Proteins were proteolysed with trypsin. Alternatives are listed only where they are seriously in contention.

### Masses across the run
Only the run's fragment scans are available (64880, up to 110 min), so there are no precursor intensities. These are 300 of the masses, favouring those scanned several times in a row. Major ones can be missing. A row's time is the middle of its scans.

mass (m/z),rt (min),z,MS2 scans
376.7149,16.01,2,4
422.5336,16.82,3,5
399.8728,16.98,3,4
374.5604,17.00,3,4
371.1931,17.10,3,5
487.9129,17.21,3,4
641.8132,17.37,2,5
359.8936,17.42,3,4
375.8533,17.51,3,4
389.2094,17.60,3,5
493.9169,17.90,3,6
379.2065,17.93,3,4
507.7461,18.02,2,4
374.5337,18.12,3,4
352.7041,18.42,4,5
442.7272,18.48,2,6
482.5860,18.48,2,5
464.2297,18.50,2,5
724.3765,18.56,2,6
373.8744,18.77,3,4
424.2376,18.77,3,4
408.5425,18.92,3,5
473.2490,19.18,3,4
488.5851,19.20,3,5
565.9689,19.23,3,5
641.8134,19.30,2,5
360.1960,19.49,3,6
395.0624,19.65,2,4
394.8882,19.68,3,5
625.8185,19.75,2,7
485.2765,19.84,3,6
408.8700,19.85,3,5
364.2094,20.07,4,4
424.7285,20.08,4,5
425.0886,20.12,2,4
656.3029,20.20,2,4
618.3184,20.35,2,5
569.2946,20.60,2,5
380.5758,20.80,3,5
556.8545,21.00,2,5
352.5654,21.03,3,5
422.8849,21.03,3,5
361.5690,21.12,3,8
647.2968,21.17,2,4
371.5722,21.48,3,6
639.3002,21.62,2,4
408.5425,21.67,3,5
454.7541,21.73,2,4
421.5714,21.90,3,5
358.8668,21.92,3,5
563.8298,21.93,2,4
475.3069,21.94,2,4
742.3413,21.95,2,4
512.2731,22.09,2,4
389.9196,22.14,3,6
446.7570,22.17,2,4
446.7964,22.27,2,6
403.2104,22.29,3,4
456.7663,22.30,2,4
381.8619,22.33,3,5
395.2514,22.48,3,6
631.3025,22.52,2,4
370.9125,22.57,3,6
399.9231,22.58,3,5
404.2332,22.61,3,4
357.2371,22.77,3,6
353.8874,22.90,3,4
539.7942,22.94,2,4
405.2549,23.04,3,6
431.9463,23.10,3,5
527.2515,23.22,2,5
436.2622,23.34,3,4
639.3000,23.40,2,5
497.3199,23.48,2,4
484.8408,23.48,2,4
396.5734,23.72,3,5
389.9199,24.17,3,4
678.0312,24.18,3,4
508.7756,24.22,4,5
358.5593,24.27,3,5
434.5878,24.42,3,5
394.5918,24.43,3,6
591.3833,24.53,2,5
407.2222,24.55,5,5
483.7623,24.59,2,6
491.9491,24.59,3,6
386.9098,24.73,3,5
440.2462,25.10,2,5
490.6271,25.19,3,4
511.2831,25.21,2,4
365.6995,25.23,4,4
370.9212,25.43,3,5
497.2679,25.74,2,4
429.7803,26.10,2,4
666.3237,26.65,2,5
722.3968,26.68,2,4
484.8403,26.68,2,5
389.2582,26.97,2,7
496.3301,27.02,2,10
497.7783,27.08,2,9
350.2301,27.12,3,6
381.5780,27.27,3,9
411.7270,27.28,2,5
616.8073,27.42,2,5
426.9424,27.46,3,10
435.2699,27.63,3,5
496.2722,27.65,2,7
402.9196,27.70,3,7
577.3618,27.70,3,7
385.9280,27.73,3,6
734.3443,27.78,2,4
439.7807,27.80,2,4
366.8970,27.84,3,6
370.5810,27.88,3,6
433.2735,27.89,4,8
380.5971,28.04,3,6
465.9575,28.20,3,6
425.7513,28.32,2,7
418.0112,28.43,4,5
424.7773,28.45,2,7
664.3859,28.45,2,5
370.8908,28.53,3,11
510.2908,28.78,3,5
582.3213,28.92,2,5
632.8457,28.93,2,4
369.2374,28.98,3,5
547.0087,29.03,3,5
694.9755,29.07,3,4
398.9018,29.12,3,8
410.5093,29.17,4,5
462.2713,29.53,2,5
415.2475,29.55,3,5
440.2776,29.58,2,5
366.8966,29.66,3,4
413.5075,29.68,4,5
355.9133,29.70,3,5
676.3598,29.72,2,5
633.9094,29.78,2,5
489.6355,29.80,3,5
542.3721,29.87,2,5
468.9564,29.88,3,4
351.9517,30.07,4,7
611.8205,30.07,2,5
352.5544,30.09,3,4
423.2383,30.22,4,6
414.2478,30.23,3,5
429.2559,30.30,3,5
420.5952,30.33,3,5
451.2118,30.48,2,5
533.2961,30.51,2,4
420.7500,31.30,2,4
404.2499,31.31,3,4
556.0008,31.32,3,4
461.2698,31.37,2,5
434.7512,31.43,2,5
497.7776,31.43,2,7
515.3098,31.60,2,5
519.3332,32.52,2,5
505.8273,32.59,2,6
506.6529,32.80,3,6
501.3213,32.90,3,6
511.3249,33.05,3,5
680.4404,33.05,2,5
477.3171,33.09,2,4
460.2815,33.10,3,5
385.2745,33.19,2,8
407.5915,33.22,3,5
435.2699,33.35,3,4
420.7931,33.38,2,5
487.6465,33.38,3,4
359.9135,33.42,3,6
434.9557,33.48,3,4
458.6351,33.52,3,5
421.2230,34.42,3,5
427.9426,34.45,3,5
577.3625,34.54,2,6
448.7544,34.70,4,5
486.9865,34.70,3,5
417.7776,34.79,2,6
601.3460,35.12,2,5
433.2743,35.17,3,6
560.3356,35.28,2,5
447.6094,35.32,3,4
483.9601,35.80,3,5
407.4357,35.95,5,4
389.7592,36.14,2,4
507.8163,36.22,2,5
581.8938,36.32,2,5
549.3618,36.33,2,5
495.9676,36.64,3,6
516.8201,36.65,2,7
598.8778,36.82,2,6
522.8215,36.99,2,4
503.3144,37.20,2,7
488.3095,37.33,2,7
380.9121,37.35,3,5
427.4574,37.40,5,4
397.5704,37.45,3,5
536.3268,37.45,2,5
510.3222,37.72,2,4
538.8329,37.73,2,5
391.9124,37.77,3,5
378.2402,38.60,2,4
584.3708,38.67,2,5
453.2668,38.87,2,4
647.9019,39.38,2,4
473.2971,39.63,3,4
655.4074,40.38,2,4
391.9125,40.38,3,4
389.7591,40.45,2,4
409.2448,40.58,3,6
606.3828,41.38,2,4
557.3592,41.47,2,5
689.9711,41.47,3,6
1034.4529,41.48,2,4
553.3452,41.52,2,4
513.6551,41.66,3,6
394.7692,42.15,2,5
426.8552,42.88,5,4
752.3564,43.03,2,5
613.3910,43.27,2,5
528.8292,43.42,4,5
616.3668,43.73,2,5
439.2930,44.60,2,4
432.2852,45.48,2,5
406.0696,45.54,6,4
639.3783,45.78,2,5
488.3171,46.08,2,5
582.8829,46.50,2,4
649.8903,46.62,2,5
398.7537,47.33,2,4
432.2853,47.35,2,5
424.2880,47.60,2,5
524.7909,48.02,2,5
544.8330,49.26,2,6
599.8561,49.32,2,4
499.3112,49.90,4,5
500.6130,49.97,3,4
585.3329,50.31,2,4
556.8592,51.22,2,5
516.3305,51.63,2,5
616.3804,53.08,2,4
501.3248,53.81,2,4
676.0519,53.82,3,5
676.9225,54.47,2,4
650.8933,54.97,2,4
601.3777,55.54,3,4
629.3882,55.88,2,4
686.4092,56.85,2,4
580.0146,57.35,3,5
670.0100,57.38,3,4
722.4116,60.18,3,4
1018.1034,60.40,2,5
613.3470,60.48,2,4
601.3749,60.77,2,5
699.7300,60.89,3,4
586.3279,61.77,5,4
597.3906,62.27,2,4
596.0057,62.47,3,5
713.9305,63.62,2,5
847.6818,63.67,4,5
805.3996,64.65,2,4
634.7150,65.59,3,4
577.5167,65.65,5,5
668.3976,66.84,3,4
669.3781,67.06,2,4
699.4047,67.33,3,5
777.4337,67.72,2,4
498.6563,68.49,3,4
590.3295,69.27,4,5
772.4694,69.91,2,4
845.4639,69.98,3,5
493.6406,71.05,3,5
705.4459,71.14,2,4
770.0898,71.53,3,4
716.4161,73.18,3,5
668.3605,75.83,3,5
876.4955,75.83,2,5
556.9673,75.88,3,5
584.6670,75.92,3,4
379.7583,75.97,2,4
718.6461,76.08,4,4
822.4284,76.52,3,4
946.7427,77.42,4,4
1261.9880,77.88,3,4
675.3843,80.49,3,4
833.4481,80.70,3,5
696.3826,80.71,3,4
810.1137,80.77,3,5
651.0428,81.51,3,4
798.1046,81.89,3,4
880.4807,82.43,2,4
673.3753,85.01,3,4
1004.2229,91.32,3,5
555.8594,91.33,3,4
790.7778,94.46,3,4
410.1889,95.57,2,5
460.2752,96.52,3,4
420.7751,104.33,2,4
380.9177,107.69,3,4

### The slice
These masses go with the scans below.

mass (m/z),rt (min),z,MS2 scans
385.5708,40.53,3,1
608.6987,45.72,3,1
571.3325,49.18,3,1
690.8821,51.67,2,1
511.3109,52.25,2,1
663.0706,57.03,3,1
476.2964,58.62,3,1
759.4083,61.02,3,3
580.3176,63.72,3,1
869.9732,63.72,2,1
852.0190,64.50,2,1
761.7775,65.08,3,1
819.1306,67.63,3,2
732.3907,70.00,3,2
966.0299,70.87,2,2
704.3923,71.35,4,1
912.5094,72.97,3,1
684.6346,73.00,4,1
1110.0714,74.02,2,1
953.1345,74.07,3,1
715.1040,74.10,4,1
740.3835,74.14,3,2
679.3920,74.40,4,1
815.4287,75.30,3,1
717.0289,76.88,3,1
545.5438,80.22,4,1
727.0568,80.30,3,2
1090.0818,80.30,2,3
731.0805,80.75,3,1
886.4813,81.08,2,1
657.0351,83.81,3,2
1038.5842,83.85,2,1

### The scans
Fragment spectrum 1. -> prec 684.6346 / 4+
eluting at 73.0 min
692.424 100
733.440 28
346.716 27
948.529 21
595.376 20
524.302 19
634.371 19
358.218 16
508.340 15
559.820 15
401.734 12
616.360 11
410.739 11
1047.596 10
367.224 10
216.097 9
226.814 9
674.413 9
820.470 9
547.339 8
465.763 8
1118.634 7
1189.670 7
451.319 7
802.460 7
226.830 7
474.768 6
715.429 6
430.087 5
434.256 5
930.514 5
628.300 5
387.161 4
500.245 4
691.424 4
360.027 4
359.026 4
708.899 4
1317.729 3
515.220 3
Interpreted peaks:
- 451.319: y1
- 508.340: y2
- 595.376: y3
- 692.424: y4
- 346.716: y4++
- 524.302: y7++
- 434.256: b1
- 547.339: b2
- 634.371: b3
- 733.440: b4
- 820.470: b5
- 948.529: b6
- 1047.596: b7
- 1118.634: b8
- 1189.670: b9
- 1317.729: b10
- 674.413: y4-H2O
- 616.360: b3-H2O
- 715.429: b4-H2O
- 802.460: b5-H2O
- 930.514: b6-H2O
- 216.097: int SQ
- 387.161: int SGQN
ID: [+304.2071]-EISVSQVAAQVGASGQNIPSGK[+304.2071]
P(correct): 99%

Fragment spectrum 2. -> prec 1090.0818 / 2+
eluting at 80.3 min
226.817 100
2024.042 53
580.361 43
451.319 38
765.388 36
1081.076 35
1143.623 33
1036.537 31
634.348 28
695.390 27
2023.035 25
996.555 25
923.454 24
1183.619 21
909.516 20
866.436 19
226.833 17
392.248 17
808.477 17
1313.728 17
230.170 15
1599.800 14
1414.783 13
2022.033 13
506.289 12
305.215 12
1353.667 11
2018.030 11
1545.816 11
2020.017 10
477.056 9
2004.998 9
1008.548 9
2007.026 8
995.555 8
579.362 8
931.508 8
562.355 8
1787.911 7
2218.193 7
Interpreted peaks:
- 451.319: y1
- 580.361: y2
- 695.390: y3
- 808.477: y4
- 909.516: y5
- 996.555: y6
- 1143.623: y7
- 1313.728: y9
- 1414.783: y10
- 1545.816: y11
- 1787.911: y13
- 392.248: b1
- 506.289: b2
- 634.348: b3
- 765.388: b4
- 866.436: b5
- 923.454: b6
- 1036.537: b7
- 1183.619: b8
- 1599.800: b12
- 562.355: y2-H2O
- 1353.667: b10-H2O
- 1008.548: a7
- 1081.076: p-H2O++
- 305.215: cleaved tag
ID: [+304.2071]-SNQMTGLFSTIDEK[+304.2071]
P(correct): 99%

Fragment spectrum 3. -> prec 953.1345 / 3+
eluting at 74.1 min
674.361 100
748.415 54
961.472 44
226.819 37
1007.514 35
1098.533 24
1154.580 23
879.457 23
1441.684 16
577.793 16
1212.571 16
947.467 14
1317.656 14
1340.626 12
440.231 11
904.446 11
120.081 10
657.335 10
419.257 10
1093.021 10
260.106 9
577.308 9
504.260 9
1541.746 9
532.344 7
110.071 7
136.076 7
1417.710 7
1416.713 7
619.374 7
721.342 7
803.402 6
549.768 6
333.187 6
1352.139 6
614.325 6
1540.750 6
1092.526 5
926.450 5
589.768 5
Interpreted peaks:
- 333.187: y3
- 577.308: y5
- 674.361: y6
- 803.402: y7
- 904.446: y8
- 961.472: y9
- 1098.533: y10
- 549.768: y10++
- 1212.571: y11
- 1340.626: y12
- 1441.684: y13
- 721.342: y13++
- 1540.750: y14
- 419.257: b1
- 532.344: b2
- 619.374: b3
- 748.415: b4
- 879.457: b5
- 1007.514: b6
- 1154.580: b7
- 1317.656: b8
- 1416.713: b9
- 1092.526: b16++
- 657.335: y6-NH3
- 947.467: p-NH3+++
- 260.106: int MQ
- 110.071: immonium H
- 120.081: immonium F
- 136.076: immonium Y
- 1093.021: b16++ iso1
- 1417.710: b9 iso1
- 1541.746: y14 iso1
ID: [+304.2071]-NLSEMQFYVTQNHGTEPPFTGR
P(correct): 99%

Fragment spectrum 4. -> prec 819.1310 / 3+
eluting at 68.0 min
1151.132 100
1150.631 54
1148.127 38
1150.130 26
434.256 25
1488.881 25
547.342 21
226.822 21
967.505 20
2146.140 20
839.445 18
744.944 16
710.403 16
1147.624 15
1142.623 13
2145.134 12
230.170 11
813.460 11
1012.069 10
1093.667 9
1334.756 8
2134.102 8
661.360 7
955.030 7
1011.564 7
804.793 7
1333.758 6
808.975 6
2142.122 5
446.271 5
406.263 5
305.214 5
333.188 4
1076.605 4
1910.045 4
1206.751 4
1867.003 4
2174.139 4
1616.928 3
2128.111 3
Interpreted peaks:
- 333.188: y3
- 446.271: y4
- 661.360: y6
- 1093.667: y7
- 1206.751: y8
- 1488.881: y11
- 744.944: y11++
- 1616.928: y12
- 808.975: y12++
- 1011.564: y15++
- 434.256: b1
- 547.342: b2
- 710.403: b3
- 839.445: b4
- 967.505: b5
- 955.030: b11++
- 406.263: a1
- 813.460: p-NH3+++
- 305.214: cleaved tag
- 1012.069: y15++ iso1
ID: [+304.2071]-EIYEQPNAIK[+304.2071]NTLTGR
P(correct): 99%

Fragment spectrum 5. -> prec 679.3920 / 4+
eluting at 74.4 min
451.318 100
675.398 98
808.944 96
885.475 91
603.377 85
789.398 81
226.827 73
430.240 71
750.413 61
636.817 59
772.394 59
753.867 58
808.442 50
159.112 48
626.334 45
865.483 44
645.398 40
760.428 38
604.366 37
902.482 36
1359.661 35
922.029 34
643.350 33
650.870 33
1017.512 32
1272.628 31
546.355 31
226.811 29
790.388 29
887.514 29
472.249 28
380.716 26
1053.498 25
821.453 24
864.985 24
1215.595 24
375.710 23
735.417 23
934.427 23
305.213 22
Interpreted peaks:
- 451.318: y1
- 645.398: y3
- 760.428: y4
- 380.716: y4++
- 650.870: b6++
- 808.442: b9++
- 864.985: b10++
- 305.213: cleaved tag
- 808.944: b9++ iso1
- 865.483: b10++ iso1
ID: [+304.2071]-YLDDK[+304.2071]GVSEILIN[+0.9840]GHK[+304.2071]
P(correct): 50%
Competing matches: other - 50%

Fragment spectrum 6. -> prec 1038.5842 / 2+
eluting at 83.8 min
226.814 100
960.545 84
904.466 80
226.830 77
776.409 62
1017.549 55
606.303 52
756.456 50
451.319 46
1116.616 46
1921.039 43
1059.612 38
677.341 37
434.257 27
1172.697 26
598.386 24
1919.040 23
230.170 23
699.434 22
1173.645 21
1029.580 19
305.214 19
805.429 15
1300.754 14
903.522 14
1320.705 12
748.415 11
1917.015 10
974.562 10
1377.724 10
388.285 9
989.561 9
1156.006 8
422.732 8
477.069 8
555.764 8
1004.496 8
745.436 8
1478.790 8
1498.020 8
Interpreted peaks:
- 451.319: y1
- 598.386: y2
- 699.434: y3
- 756.456: y4
- 903.522: y5
- 960.545: y6
- 1059.612: y7
- 1172.697: y8
- 1300.754: y9
- 434.257: b1
- 606.303: b3
- 677.341: b4
- 776.409: b5
- 904.466: b6
- 1017.549: b7
- 1116.616: b8
- 1173.645: b9
- 1320.705: b10
- 1377.724: b11
- 748.415: a5
- 989.561: a7
- 1029.580: p-H2O++
- 305.214: cleaved tag
ID: [+304.2071]-EGDAVQLVGFGTFK[+304.2071]
P(correct): 99%

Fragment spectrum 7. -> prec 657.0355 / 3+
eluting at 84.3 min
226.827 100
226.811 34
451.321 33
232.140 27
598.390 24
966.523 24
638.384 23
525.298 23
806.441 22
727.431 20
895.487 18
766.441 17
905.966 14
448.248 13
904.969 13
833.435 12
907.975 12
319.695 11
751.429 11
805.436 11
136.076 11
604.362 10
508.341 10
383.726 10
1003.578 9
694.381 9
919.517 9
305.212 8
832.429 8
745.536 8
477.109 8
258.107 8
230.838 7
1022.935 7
Interpreted peaks:
- 451.321: y1
- 598.390: y2
- 727.431: y3
- 1003.578: y5
- 525.298: b2
- 638.384: b3
- 766.441: b4
- 895.487: b5
- 966.523: b6
- 136.076: immonium Y
ID: [+304.2071]-GYLQEAYLEFK[+304.2071]
P(correct): 99%

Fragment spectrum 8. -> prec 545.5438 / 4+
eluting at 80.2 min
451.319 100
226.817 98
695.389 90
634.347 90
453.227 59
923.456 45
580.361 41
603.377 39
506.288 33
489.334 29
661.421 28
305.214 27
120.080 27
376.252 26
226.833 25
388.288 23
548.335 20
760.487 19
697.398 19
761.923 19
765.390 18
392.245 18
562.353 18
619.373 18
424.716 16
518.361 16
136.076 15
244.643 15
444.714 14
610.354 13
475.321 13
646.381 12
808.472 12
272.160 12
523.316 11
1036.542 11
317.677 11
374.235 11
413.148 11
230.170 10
Same neutral mass as scan 2, at another charge and at about the same time. The peaks in common include scan 2's b3, b4, b6, b7, y1, y2, y3 and y4.
Interpreted peaks:
- 451.319: y1
- 580.361: y2
- 695.389: y3
- 808.472: y4
- 392.245: b1
- 506.288: b2
- 634.347: b3
- 765.390: b4
- 923.456: b6
- 1036.542: b7
- 562.353: y2-H2O
- 272.160: int TGL
- 120.080: immonium F
- 305.214: cleaved tag
ID: [+304.2071]-SNQMTGLFSTIDEK[+304.2071]
P(correct): 99%

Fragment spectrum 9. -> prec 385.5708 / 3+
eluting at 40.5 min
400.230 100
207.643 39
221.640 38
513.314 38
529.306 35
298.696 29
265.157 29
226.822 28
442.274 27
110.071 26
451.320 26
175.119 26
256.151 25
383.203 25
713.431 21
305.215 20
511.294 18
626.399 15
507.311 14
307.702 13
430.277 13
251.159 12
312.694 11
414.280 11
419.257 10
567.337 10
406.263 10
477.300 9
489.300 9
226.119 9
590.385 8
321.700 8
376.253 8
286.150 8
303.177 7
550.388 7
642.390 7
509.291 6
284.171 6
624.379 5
Interpreted peaks:
- 175.119: y1
- 303.177: y2
- 400.230: y3
- 513.314: y4
- 626.399: y5
- 713.431: y6
- 442.274: b1
- 221.640: b1++
- 529.306: b2
- 265.157: b2++
- 642.390: b3
- 321.700: b3++
- 286.150: y2-NH3
- 383.203: y3-NH3
- 511.294: b2-H2O
- 256.151: b2-H2O++
- 624.379: b3-H2O
- 312.694: b3-H2O++
- 414.280: a1
- 226.119: int PQ
- 110.071: immonium H
- 305.215: cleaved tag
ID: [+304.2071]-HSLLPQR
P(correct): 99%

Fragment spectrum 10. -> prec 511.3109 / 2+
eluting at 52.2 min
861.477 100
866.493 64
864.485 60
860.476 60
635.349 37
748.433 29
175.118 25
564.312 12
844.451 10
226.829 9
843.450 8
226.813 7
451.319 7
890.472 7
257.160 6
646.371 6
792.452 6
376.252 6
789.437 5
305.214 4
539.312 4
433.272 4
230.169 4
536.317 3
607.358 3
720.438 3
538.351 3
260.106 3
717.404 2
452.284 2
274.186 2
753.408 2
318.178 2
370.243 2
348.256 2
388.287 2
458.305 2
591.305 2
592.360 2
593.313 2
Interpreted peaks:
- 175.118: y1
- 274.186: y2
- 458.305: y4
- 646.371: y6
- 376.252: b1
- 433.272: b2
- 564.312: b3
- 635.349: b4
- 748.433: b5
- 257.160: y2-NH3
- 370.243: y3-NH3
- 348.256: a1
- 536.317: a3
- 607.358: a4
- 720.438: a5
- 260.106: int GMA
- 305.214: cleaved tag
ID: [+304.2071]-AGMALVR
P(correct): 99%

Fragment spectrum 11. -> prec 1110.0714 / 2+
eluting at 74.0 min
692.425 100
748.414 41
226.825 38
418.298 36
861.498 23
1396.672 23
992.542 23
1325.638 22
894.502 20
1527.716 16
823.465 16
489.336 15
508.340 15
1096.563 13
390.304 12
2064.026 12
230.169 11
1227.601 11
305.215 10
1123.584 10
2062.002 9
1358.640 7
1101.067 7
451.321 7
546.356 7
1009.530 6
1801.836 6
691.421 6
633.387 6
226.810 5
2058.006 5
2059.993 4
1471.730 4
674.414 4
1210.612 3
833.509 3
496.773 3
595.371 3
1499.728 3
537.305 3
Interpreted peaks:
- 451.321: y1
- 508.340: y2
- 595.371: y3
- 692.425: y4
- 823.465: y5
- 894.502: y6
- 1009.530: y7
- 1096.563: y8
- 1227.601: y9
- 1358.640: y10
- 1471.730: y11
- 1801.836: y15
- 418.298: b1
- 489.336: b2
- 546.356: b3
- 633.387: b4
- 748.414: b5
- 861.498: b6
- 992.542: b7
- 1123.584: b8
- 1210.612: b9
- 1325.638: b10
- 1396.672: b11
- 1527.716: b12
- 674.414: y4-H2O
- 390.304: a1
- 833.509: a6
- 1499.728: a12
- 1101.067: p-H2O++
- 305.215: cleaved tag
ID: [+304.2071]-IAGSDIMMSDAMPSGK[+304.2071]
P(correct): 99%

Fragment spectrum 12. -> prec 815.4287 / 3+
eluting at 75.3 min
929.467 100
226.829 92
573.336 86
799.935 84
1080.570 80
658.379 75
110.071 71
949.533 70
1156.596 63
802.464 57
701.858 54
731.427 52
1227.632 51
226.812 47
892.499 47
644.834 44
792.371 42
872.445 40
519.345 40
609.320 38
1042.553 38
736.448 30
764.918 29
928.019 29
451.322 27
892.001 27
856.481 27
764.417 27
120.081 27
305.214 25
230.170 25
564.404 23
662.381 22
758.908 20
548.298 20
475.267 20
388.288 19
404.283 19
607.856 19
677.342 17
Interpreted peaks:
- 573.336: y5
- 872.445: y8
- 929.467: y9
- 1042.553: y10
- 1156.596: y11
- 1227.632: y12
- 519.345: b2
- 731.427: b4
- 802.464: b5
- 949.533: b6
- 1080.570: b7
- 609.320: b8++
- 644.834: b9++
- 701.858: b10++
- 110.071: immonium H
- 120.081: immonium F
- 305.214: cleaved tag
ID: [+304.2071]-TLPDAFMHANIGPSDSPITR
P(correct): 90%

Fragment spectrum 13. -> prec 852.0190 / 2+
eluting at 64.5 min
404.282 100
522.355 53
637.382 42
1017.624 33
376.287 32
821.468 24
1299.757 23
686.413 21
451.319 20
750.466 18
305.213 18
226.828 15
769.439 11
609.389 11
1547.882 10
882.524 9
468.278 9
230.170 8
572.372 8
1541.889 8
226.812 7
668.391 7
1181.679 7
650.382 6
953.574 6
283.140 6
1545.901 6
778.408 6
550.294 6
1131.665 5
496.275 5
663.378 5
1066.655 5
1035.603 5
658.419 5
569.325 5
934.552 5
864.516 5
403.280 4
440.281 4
Interpreted peaks:
- 451.319: y1
- 522.355: y2
- 637.382: y3
- 750.466: y4
- 1017.624: y7
- 1131.665: y8
- 1299.757: y10
- 650.382: y10++
- 404.282: b1
- 572.372: b3
- 686.413: b4
- 953.574: b7
- 1066.655: b8
- 1181.679: b9
- 376.287: a1
- 658.419: a4
- 283.140: int PAN
- 496.275: int PGILN[+0.9840]
- 550.294: int PANPGI
- 305.213: cleaved tag
ID: [+304.2071]-VPANPGILN[+0.9840]AK[+304.2071]
P(correct): 99%

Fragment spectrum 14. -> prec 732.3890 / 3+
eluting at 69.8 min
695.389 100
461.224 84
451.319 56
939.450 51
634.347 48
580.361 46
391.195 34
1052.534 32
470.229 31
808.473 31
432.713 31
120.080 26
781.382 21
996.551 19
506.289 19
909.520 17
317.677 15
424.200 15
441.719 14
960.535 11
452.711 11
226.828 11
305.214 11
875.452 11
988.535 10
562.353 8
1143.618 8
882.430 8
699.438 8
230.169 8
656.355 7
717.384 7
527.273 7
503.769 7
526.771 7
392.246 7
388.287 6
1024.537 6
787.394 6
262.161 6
Relative to scan 2, this peptide measures about 16.00 Da heavier. Recurring here: scan 2's b3, y1, y2, y3, y4, y5, y6 and y7. Shifted by that mass: that scan's b4 to 781.382, b5 to 882.430, b6 to 939.450, b7 to 1052.534.
Interpreted peaks:
- 451.319: y1
- 580.361: y2
- 695.389: y3
- 808.473: y4
- 909.520: y5
- 996.551: y6
- 1143.618: y7
- 392.246: b1
- 506.289: b2
- 634.347: b3
- 781.382: b4
- 882.430: b5
- 939.450: b6
- 1052.534: b7
- 562.353: y2-H2O
- 717.384: b4-CH4SO
- 875.452: b6-CH4SO
- 988.535: b7-CH4SO
- 1024.537: a7
- 120.080: immonium F
- 305.214: cleaved tag
ID: [+304.2071]-SNQM[+15.9949]TGLFSTIDEK[+304.2071]
P(correct): 99%

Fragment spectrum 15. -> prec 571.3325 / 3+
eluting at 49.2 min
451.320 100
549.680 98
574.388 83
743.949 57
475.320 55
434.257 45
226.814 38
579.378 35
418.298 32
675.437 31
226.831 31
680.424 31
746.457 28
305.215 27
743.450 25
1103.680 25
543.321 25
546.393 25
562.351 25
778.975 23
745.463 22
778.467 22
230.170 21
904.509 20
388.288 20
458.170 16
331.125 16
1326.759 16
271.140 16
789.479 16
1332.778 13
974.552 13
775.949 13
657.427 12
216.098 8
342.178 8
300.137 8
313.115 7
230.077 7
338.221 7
Interpreted peaks:
- 451.320: y1
- 579.378: y2
- 680.424: y3
- 418.298: b1
- 475.320: b2
- 574.388: b3
- 675.437: b4
- 789.479: b5
- 904.509: b6
- 562.351: y2-NH3
- 657.427: b4-H2O
- 546.393: a3
- 216.098: int TN
- 230.077: int ND
- 313.115: int TND-H2O
- 331.125: int TND
- 305.215: cleaved tag
ID: [+304.2071]-LGVTNDQTQK[+304.2071]
P(correct): 99%

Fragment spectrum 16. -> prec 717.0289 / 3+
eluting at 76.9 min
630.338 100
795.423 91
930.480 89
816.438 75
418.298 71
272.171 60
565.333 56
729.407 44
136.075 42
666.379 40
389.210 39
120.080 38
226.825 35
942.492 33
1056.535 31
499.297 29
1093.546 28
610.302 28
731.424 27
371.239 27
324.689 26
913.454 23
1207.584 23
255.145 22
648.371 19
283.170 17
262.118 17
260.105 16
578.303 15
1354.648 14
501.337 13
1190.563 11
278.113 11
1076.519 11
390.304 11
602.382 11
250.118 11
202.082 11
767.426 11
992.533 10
Interpreted peaks:
- 272.171: y2
- 371.239: y3
- 499.297: y4
- 630.338: y5
- 729.407: y6
- 816.438: y7
- 930.480: y8
- 1093.546: y9
- 1207.584: y10
- 1354.648: y11
- 418.298: b1
- 565.333: b2
- 666.379: b3
- 795.423: b4
- 942.492: b5
- 1056.535: b6
- 255.145: y2-NH3
- 913.454: y8-NH3
- 1076.519: y9-NH3
- 1190.563: y10-NH3
- 501.337: b2-CH4SO
- 602.382: b3-CH4SO
- 648.371: b3-H2O
- 731.424: b4-CH4SO
- 992.533: b6-CH4SO
- 390.304: a1
- 767.426: a4
- 202.082: int NS
- 250.118: int NY-CO
- 260.105: int MQ
- 262.118: int FN
- 278.113: int NY
- 120.080: immonium F
- 136.075: immonium Y
ID: [+304.2071]-LM[+15.9949]TEFNYNSVMQVPR
P(correct): 99%

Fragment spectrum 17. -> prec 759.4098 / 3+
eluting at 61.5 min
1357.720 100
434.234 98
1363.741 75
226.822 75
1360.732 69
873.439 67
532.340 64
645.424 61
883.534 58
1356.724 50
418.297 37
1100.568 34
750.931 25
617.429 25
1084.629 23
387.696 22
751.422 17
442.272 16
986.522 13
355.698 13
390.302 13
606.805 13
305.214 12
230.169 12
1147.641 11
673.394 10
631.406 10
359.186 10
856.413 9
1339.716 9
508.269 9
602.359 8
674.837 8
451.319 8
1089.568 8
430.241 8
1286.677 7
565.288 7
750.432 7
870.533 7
Interpreted peaks:
- 602.359: y6
- 673.394: y7
- 883.534: y9
- 1147.641: y11
- 442.272: b1
- 359.186: b3++
- 387.696: b4++
- 508.269: b6++
- 565.288: b7++
- 606.805: b8-H2O++
- 305.214: cleaved tag
ID: [+304.2071]-HM[+15.9949]QGLQNTYPLATVAVGR
P(correct): 90%
Likely interfering peptide: [+304.2071]-LNIPAGVDTGTR (2+, m/z 759.43): y4 434.234, b2 532.340, b3 645.424, b6 870.533, y9 873.439, y10 986.522, b8 1084.629, y11 1100.568

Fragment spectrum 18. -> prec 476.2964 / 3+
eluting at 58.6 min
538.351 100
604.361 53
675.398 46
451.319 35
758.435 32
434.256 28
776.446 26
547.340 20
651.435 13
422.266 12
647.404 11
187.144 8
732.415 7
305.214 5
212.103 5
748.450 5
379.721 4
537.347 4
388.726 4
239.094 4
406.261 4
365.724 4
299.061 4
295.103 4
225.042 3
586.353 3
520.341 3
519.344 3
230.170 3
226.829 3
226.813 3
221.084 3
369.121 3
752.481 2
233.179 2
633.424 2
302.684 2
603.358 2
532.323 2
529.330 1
Interpreted peaks:
- 451.319: y1
- 538.351: y2
- 651.435: y3
- 752.481: y4
- 434.256: b1
- 547.340: b2
- 604.361: b3
- 675.398: b4
- 776.446: b5
- 520.341: y2-H2O
- 633.424: y3-H2O
- 529.330: b2-H2O
- 586.353: b3-H2O
- 758.435: b5-H2O
- 406.261: a1
- 519.344: a2
- 647.404: a4
- 748.450: a5
- 305.214: cleaved tag
ID: [+304.2071]-ELGATLSK[+304.2071]
P(correct): 50%
Competing matches: [+304.2071]-EIGATLSK[+304.2071] - 50%
I/L variants: identical fragment masses.

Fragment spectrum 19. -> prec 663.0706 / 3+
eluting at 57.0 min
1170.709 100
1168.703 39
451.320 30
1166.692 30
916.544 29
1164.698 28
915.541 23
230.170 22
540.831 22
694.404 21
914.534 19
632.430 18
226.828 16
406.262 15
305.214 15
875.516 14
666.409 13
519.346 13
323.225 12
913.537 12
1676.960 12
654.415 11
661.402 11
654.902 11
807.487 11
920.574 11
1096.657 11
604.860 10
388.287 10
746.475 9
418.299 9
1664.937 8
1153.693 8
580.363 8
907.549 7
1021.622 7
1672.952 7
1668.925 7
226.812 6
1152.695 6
Interpreted peaks:
- 451.320: y1
- 666.409: y3
- 907.549: y5
- 540.831: b4++
- 604.860: b5++
- 661.402: b6++
- 305.214: cleaved tag
ID: [+304.2071]-DK[+304.2071]LDQLSQK[+304.2071]
P(correct): 90%

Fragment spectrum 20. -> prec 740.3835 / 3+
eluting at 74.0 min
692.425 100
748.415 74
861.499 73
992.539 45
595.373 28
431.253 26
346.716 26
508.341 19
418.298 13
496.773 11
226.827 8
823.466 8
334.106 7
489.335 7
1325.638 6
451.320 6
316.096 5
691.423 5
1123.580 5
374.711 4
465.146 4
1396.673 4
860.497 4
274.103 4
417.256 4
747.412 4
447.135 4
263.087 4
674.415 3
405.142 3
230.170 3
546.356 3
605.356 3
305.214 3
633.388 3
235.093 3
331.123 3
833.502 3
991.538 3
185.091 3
The same neutral mass as scan 11, at another charge and at about the same time. The peaks in common include that scan's b8, b10, b11, y1, y2, y3, y4 and y5.
Interpreted peaks:
- 451.320: y1
- 508.341: y2
- 595.373: y3
- 692.425: y4
- 346.716: y4++
- 823.466: y5
- 418.298: b1
- 489.335: b2
- 546.356: b3
- 633.388: b4
- 748.415: b5
- 861.499: b6
- 992.539: b7
- 1123.580: b8
- 1325.638: b10
- 1396.673: b11
- 674.415: y4-H2O
- 833.502: a6
- 185.091: int PS
- 235.093: int MM-CO
- 263.087: int MM
- 274.103: int SDA
- 316.096: int MSD-H2O
- 331.123: int AGSD
- 334.106: int MSD
- 405.142: int MSDA
- 465.146: int MMSD
- 305.214: cleaved tag
ID: [+304.2071]-IAGSDIMMSDAMPSGK[+304.2071]
P(correct): 99%

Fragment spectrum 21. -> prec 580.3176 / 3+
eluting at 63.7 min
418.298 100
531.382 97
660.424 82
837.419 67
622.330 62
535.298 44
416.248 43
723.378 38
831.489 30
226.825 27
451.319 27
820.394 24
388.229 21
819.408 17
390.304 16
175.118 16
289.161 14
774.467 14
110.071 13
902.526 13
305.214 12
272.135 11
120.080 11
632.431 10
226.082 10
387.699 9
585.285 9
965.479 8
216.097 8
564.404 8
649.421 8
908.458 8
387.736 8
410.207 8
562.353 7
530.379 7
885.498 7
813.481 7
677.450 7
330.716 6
Interpreted peaks:
- 175.118: y1
- 289.161: y2
- 388.229: y3
- 535.298: y4
- 622.330: y5
- 723.378: y6
- 837.419: y7
- 908.458: y8
- 965.479: y9
- 418.298: b1
- 531.382: b2
- 660.424: b3
- 774.467: b4
- 831.489: b5
- 902.526: b6
- 272.135: y2-NH3
- 819.408: y7-H2O
- 820.394: y7-NH3
- 410.207: y7-H2O++
- 813.481: b5-H2O
- 885.498: b6-NH3
- 390.304: a1
- 632.431: a3
- 216.097: int NT
- 120.080: immonium F
- 305.214: cleaved tag
ID: [+304.2071]-LLENGANTSFVNR
P(correct): 99%

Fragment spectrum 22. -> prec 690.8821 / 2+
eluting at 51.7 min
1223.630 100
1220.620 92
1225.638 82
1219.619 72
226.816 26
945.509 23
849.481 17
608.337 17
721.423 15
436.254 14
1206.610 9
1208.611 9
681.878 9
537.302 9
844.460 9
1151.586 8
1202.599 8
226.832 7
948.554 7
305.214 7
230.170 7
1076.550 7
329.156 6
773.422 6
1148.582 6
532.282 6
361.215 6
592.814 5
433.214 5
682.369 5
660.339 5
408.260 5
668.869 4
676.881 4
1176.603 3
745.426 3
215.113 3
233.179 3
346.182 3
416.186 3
Interpreted peaks:
- 346.182: y3
- 433.214: y4
- 532.282: y5
- 660.339: y6
- 773.422: y7
- 844.460: y8
- 945.509: y9
- 436.254: b1
- 537.302: b2
- 608.337: b3
- 721.423: b4
- 849.481: b5
- 948.554: b6
- 215.113: y2-NH3
- 329.156: y3-NH3
- 416.186: y4-NH3
- 408.260: a1
- 681.878: p-H2O++
- 682.369: p-NH3++
- 305.214: cleaved tag
ID: [+304.2071]-MTALQVSNGR
P(correct): 99%

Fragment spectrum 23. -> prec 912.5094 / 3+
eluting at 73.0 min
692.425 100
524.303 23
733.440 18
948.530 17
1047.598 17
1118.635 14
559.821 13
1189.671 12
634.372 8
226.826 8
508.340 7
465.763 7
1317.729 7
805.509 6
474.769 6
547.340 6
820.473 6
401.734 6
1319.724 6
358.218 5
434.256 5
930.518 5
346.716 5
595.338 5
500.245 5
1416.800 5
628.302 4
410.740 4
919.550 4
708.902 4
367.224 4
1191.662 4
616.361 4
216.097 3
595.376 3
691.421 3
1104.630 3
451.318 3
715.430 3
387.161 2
The same neutral mass as scan 1, in a different charge state and at about the same time. The peaks in common include scan 1's b8, b9, b10, y1, y2, y3, y4 and y4++.
Interpreted peaks:
- 451.318: y1
- 508.340: y2
- 595.376: y3
- 692.425: y4
- 346.716: y4++
- 805.509: y5
- 919.550: y6
- 1104.630: y8
- 1191.662: y9
- 1319.724: y11
- 434.256: b1
- 547.340: b2
- 634.372: b3
- 733.440: b4
- 820.473: b5
- 948.530: b6
- 1047.598: b7
- 1118.635: b8
- 1189.671: b9
- 1317.729: b10
- 1416.800: b11
- 616.361: b3-H2O
- 715.430: b4-H2O
- 930.518: b6-H2O
- 216.097: int SQ
- 387.161: int SGQN
ID: [+304.2071]-EISVSQVAAQVGASGQNIPSGK[+304.2071]
P(correct): 95%

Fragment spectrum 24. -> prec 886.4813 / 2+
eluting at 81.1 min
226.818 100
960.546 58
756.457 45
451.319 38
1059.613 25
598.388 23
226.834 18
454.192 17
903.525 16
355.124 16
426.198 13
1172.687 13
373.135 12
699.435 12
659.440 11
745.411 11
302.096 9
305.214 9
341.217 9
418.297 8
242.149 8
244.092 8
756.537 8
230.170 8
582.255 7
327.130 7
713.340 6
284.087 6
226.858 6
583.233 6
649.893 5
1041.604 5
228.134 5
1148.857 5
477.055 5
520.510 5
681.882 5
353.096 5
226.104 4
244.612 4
Relative to scan 6, the neutral mass is about 304.21 Da lighter. The peaks in common include that scan's y1, y2, y3, y4, y5, y6, y7 and y8. Shifted by that mass: scan 6's b3 to 302.096, b4 to 373.135, b7 to 713.340.
Interpreted peaks:
- 451.319: y1
- 598.388: y2
- 699.435: y3
- 756.457: y4
- 903.525: y5
- 960.546: y6
- 1059.613: y7
- 1172.687: y8
- 302.096: b3
- 373.135: b4
- 713.340: b7
- 1041.604: y7-H2O
- 284.087: b3-H2O
- 355.124: b4-H2O
- 454.192: b5-H2O
- 582.255: b6-H2O
- 583.233: b6-NH3
- 228.134: int VQ
- 242.149: int QL
- 244.092: int GDA
- 341.217: int VQL
- 305.214: cleaved tag
ID: EGDAVQLVGFGTFK[+304.2071]
P(correct): 99%

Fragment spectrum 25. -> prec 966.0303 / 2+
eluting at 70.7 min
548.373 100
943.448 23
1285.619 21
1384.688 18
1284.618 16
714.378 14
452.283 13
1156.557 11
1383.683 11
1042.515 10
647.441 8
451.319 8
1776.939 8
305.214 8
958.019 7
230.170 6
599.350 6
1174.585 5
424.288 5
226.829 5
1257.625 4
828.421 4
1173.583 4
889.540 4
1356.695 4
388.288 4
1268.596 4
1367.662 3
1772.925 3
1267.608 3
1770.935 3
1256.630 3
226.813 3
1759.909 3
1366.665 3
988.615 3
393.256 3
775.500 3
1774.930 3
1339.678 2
Interpreted peaks:
- 451.319: y1
- 548.373: y2
- 647.441: y3
- 775.500: y4
- 889.540: y5
- 988.615: y6
- 452.283: b1
- 599.350: b2
- 714.378: b3
- 828.421: b4
- 943.448: b5
- 1042.515: b6
- 1156.557: b7
- 1284.618: b8
- 1383.683: b9
- 1366.665: b9-NH3
- 424.288: a1
- 1256.630: a8
- 305.214: cleaved tag
- 1257.625: a8 iso1
- 1285.619: b8 iso1
- 1367.662: b9-NH3 iso1
ID: [+304.2071]-FFDNDVNQVPK[+304.2071]
P(correct): 99%

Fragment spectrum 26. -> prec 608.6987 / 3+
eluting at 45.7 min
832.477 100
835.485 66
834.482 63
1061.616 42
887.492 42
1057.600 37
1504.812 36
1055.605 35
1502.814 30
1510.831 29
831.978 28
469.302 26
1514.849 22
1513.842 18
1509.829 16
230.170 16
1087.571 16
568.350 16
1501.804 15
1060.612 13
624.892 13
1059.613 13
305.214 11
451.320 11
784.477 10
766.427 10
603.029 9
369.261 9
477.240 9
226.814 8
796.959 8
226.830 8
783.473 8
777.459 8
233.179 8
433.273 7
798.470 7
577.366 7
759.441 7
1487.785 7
Interpreted peaks:
- 477.240: y4
- 887.492: y8
- 1087.571: y10
- 369.261: b1++
- 469.302: b3++
- 568.350: b5++
- 624.892: b6++
- 305.214: cleaved tag
ID: [+304.2071]-K[+304.2071]AEPTLVNTSR
P(correct): 99%

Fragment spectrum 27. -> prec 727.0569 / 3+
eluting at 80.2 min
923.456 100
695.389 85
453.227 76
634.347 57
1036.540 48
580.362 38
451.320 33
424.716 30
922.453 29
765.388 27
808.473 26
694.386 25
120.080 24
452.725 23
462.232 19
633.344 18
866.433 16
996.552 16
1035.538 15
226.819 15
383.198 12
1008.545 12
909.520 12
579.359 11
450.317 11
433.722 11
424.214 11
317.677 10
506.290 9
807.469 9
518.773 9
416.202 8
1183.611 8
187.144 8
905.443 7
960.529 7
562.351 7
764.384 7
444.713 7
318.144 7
Same neutral mass as scan 2, at another charge and at about the same time. The peaks in common include that scan's b7, b8, y1, y2, y3, y4, y5 and y6.
Interpreted peaks:
- 451.320: y1
- 580.362: y2
- 695.389: y3
- 808.473: y4
- 909.520: y5
- 996.552: y6
- 506.290: b2
- 634.347: b3
- 765.388: b4
- 866.433: b5
- 923.456: b6
- 1036.540: b7
- 1183.611: b8
- 562.351: y2-H2O
- 905.443: b6-H2O
- 1008.545: a7
- 120.080: immonium F
ID: [+304.2071]-SNQMTGLFSTIDEK[+304.2071]
P(correct): 99%

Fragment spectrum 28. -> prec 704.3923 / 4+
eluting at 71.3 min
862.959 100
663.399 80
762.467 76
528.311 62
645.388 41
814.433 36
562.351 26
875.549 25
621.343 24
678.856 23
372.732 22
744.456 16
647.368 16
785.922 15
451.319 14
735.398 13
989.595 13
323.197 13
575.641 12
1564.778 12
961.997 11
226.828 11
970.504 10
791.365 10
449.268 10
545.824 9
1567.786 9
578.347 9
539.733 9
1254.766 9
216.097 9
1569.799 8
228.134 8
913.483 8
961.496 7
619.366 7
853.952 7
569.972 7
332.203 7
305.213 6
Interpreted peaks:
- 451.319: y1
- 528.311: y6++
- 621.343: y8++
- 678.856: y9++
- 735.398: y10++
- 785.922: y11++
- 814.433: y12++
- 862.959: y13++
- 575.641: y13+++
- 913.483: y14++
- 970.504: y15++
- 449.268: b2
- 562.351: b3
- 663.399: b4
- 762.467: b5
- 875.549: b6
- 989.595: b7
- 853.952: y13-H2O++
- 961.496: y15-H2O++
- 961.997: y15-NH3++
- 645.388: b4-H2O
- 744.456: b5-H2O
- 216.097: int NT
- 228.134: int LN
- 305.213: cleaved tag
ID: [+304.2071]-SGLTVLNTPGTIDADYRGEVK[+304.2071]
P(correct): 99%

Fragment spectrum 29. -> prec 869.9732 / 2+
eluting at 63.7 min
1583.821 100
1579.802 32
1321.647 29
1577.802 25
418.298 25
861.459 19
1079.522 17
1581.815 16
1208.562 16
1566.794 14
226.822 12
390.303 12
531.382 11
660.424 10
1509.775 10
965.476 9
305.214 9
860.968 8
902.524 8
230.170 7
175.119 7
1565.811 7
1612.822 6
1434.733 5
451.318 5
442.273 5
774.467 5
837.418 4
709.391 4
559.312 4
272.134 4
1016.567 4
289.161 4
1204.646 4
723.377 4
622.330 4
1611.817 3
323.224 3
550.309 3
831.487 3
The same neutral mass as scan 21, at another charge and at about the same time. The peaks in common include scan 21's b5, b6, y1, y2, y5, y6, y7 and y9.
Interpreted peaks:
- 175.119: y1
- 289.161: y2
- 622.330: y5
- 723.377: y6
- 837.418: y7
- 965.476: y9
- 1079.522: y10
- 1208.562: y11
- 1321.647: y12
- 418.298: b1
- 531.382: b2
- 660.424: b3
- 774.467: b4
- 831.487: b5
- 902.524: b6
- 1016.567: b7
- 1204.646: b9
- 272.134: y2-NH3
- 390.303: a1
- 860.968: p-H2O++
- 861.459: p-NH3++
- 305.214: cleaved tag
ID: [+304.2071]-LLENGANTSFVNR
P(correct): 99%

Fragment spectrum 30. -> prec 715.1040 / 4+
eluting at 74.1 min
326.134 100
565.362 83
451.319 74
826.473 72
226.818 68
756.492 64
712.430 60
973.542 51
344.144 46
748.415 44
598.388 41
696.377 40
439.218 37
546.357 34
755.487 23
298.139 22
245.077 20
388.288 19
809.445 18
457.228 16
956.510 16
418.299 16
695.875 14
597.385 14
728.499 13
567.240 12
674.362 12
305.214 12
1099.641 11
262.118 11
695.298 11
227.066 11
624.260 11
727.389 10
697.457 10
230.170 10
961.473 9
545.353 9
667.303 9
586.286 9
The same neutral mass as scan 3, in a different charge state and at about the same time. Shared peaks include that scan's b4, y6 and y9.
Interpreted peaks:
- 674.362: y6
- 961.473: y9
- 748.415: b4
- 305.214: cleaved tag
ID: [+304.2071]-NLSEMQFYVTQNHGTEPPFTGR
P(correct): 60%
Competing matches: other - 40%

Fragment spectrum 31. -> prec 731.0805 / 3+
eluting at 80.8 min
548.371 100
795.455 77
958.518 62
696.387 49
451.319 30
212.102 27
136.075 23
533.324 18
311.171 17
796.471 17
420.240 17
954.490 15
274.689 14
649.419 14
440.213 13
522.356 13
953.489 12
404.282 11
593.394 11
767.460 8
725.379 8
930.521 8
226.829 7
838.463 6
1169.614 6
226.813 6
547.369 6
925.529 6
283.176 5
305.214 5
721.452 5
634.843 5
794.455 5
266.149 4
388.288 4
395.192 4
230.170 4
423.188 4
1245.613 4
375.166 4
Interpreted peaks:
- 451.319: y1
- 522.356: y2
- 593.394: y3
- 721.452: y4
- 725.379: b4
- 838.463: b5
- 953.489: b6
- 136.075: immonium Y
- 305.214: cleaved tag
- 954.490: b6 iso1
ID: [+304.2071]-AEYGIDYQLLQAAK[+304.2071]
P(correct): 99%

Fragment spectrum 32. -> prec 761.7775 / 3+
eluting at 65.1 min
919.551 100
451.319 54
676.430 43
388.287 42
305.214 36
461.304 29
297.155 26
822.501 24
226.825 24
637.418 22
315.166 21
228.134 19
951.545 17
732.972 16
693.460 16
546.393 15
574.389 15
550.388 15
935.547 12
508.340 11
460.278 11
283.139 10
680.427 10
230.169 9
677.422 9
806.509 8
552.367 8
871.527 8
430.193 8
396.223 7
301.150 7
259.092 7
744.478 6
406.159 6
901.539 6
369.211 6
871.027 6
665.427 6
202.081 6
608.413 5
Interpreted peaks:
- 451.319: y1
- 550.388: y2
- 637.418: y3
- 822.501: y5
- 919.551: y6
- 460.278: y6++
- 676.430: y7++
- 732.972: y8++
- 806.509: y9++
- 871.027: y10++
- 935.547: y11++
- 228.134: b2
- 315.166: b3
- 901.539: y6-H2O
- 297.155: b3-H2O
- 396.223: b4-H2O
- 202.081: int NS
- 259.092: int EE
- 283.139: int PGQ
- 301.150: int NSV
- 406.159: int EEF
- 430.193: int NSVE
- 546.393: int IK[+304.2071]
- 693.460: int FIK[+304.2071]
- 305.214: cleaved tag
- 871.527: y10++ iso1
ID: INSVEEFIK[+304.2071]PGQSVK[+304.2071]
P(correct): 99%

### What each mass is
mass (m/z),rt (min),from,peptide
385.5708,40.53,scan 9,[+304.2071]-HSLLPQR
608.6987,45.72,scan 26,[+304.2071]-K[+304.2071]AEPTLVNTSR
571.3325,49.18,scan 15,[+304.2071]-LGVTNDQTQK[+304.2071]
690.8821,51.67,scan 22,[+304.2071]-MTALQVSNGR
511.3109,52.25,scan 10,[+304.2071]-AGMALVR
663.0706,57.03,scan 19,[+304.2071]-DK[+304.2071]LDQLSQK[+304.2071]
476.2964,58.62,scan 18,[+304.2071]-ELGATLSK[+304.2071] (I or L uncertain)
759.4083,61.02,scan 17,[+304.2071]-HM[+15.9949]QGLQNTYPLATVAVGR
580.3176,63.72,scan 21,[+304.2071]-LLENGANTSFVNR
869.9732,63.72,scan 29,[+304.2071]-LLENGANTSFVNR
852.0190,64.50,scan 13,[+304.2071]-VPANPGILN[+0.9840]AK[+304.2071]
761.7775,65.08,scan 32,INSVEEFIK[+304.2071]PGQSVK[+304.2071]
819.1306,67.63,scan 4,[+304.2071]-EIYEQPNAIK[+304.2071]NTLTGR
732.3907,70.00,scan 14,[+304.2071]-SNQM[+15.9949]TGLFSTIDEK[+304.2071]
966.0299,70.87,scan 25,[+304.2071]-FFDNDVNQVPK[+304.2071]
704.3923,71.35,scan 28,[+304.2071]-SGLTVLNTPGTIDADYRGEVK[+304.2071]
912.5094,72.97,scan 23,[+304.2071]-EISVSQVAAQVGASGQNIPSGK[+304.2071]
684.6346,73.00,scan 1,[+304.2071]-EISVSQVAAQVGASGQNIPSGK[+304.2071]
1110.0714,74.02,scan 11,[+304.2071]-IAGSDIMMSDAMPSGK[+304.2071]
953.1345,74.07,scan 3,[+304.2071]-NLSEMQFYVTQNHGTEPPFTGR
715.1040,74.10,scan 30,[+304.2071]-NLSEMQFYVTQNHGTEPPFTGR (uncertain)
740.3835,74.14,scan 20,[+304.2071]-IAGSDIMMSDAMPSGK[+304.2071]
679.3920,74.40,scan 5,[+304.2071]-YLDDK[+304.2071]GVSEILIN[+0.9840]GHK[+304.2071] (only a guess)
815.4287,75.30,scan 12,[+304.2071]-TLPDAFMHANIGPSDSPITR
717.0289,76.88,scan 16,[+304.2071]-LM[+15.9949]TEFNYNSVMQVPR
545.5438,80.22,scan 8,[+304.2071]-SNQMTGLFSTIDEK[+304.2071]
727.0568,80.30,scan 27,[+304.2071]-SNQMTGLFSTIDEK[+304.2071]
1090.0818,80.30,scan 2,[+304.2071]-SNQMTGLFSTIDEK[+304.2071]
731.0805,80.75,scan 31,[+304.2071]-AEYGIDYQLLQAAK[+304.2071]
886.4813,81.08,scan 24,EGDAVQLVGFGTFK[+304.2071]
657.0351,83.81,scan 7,[+304.2071]-GYLQEAYLEFK[+304.2071]
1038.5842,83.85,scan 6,[+304.2071]-EGDAVQLVGFGTFK[+304.2071]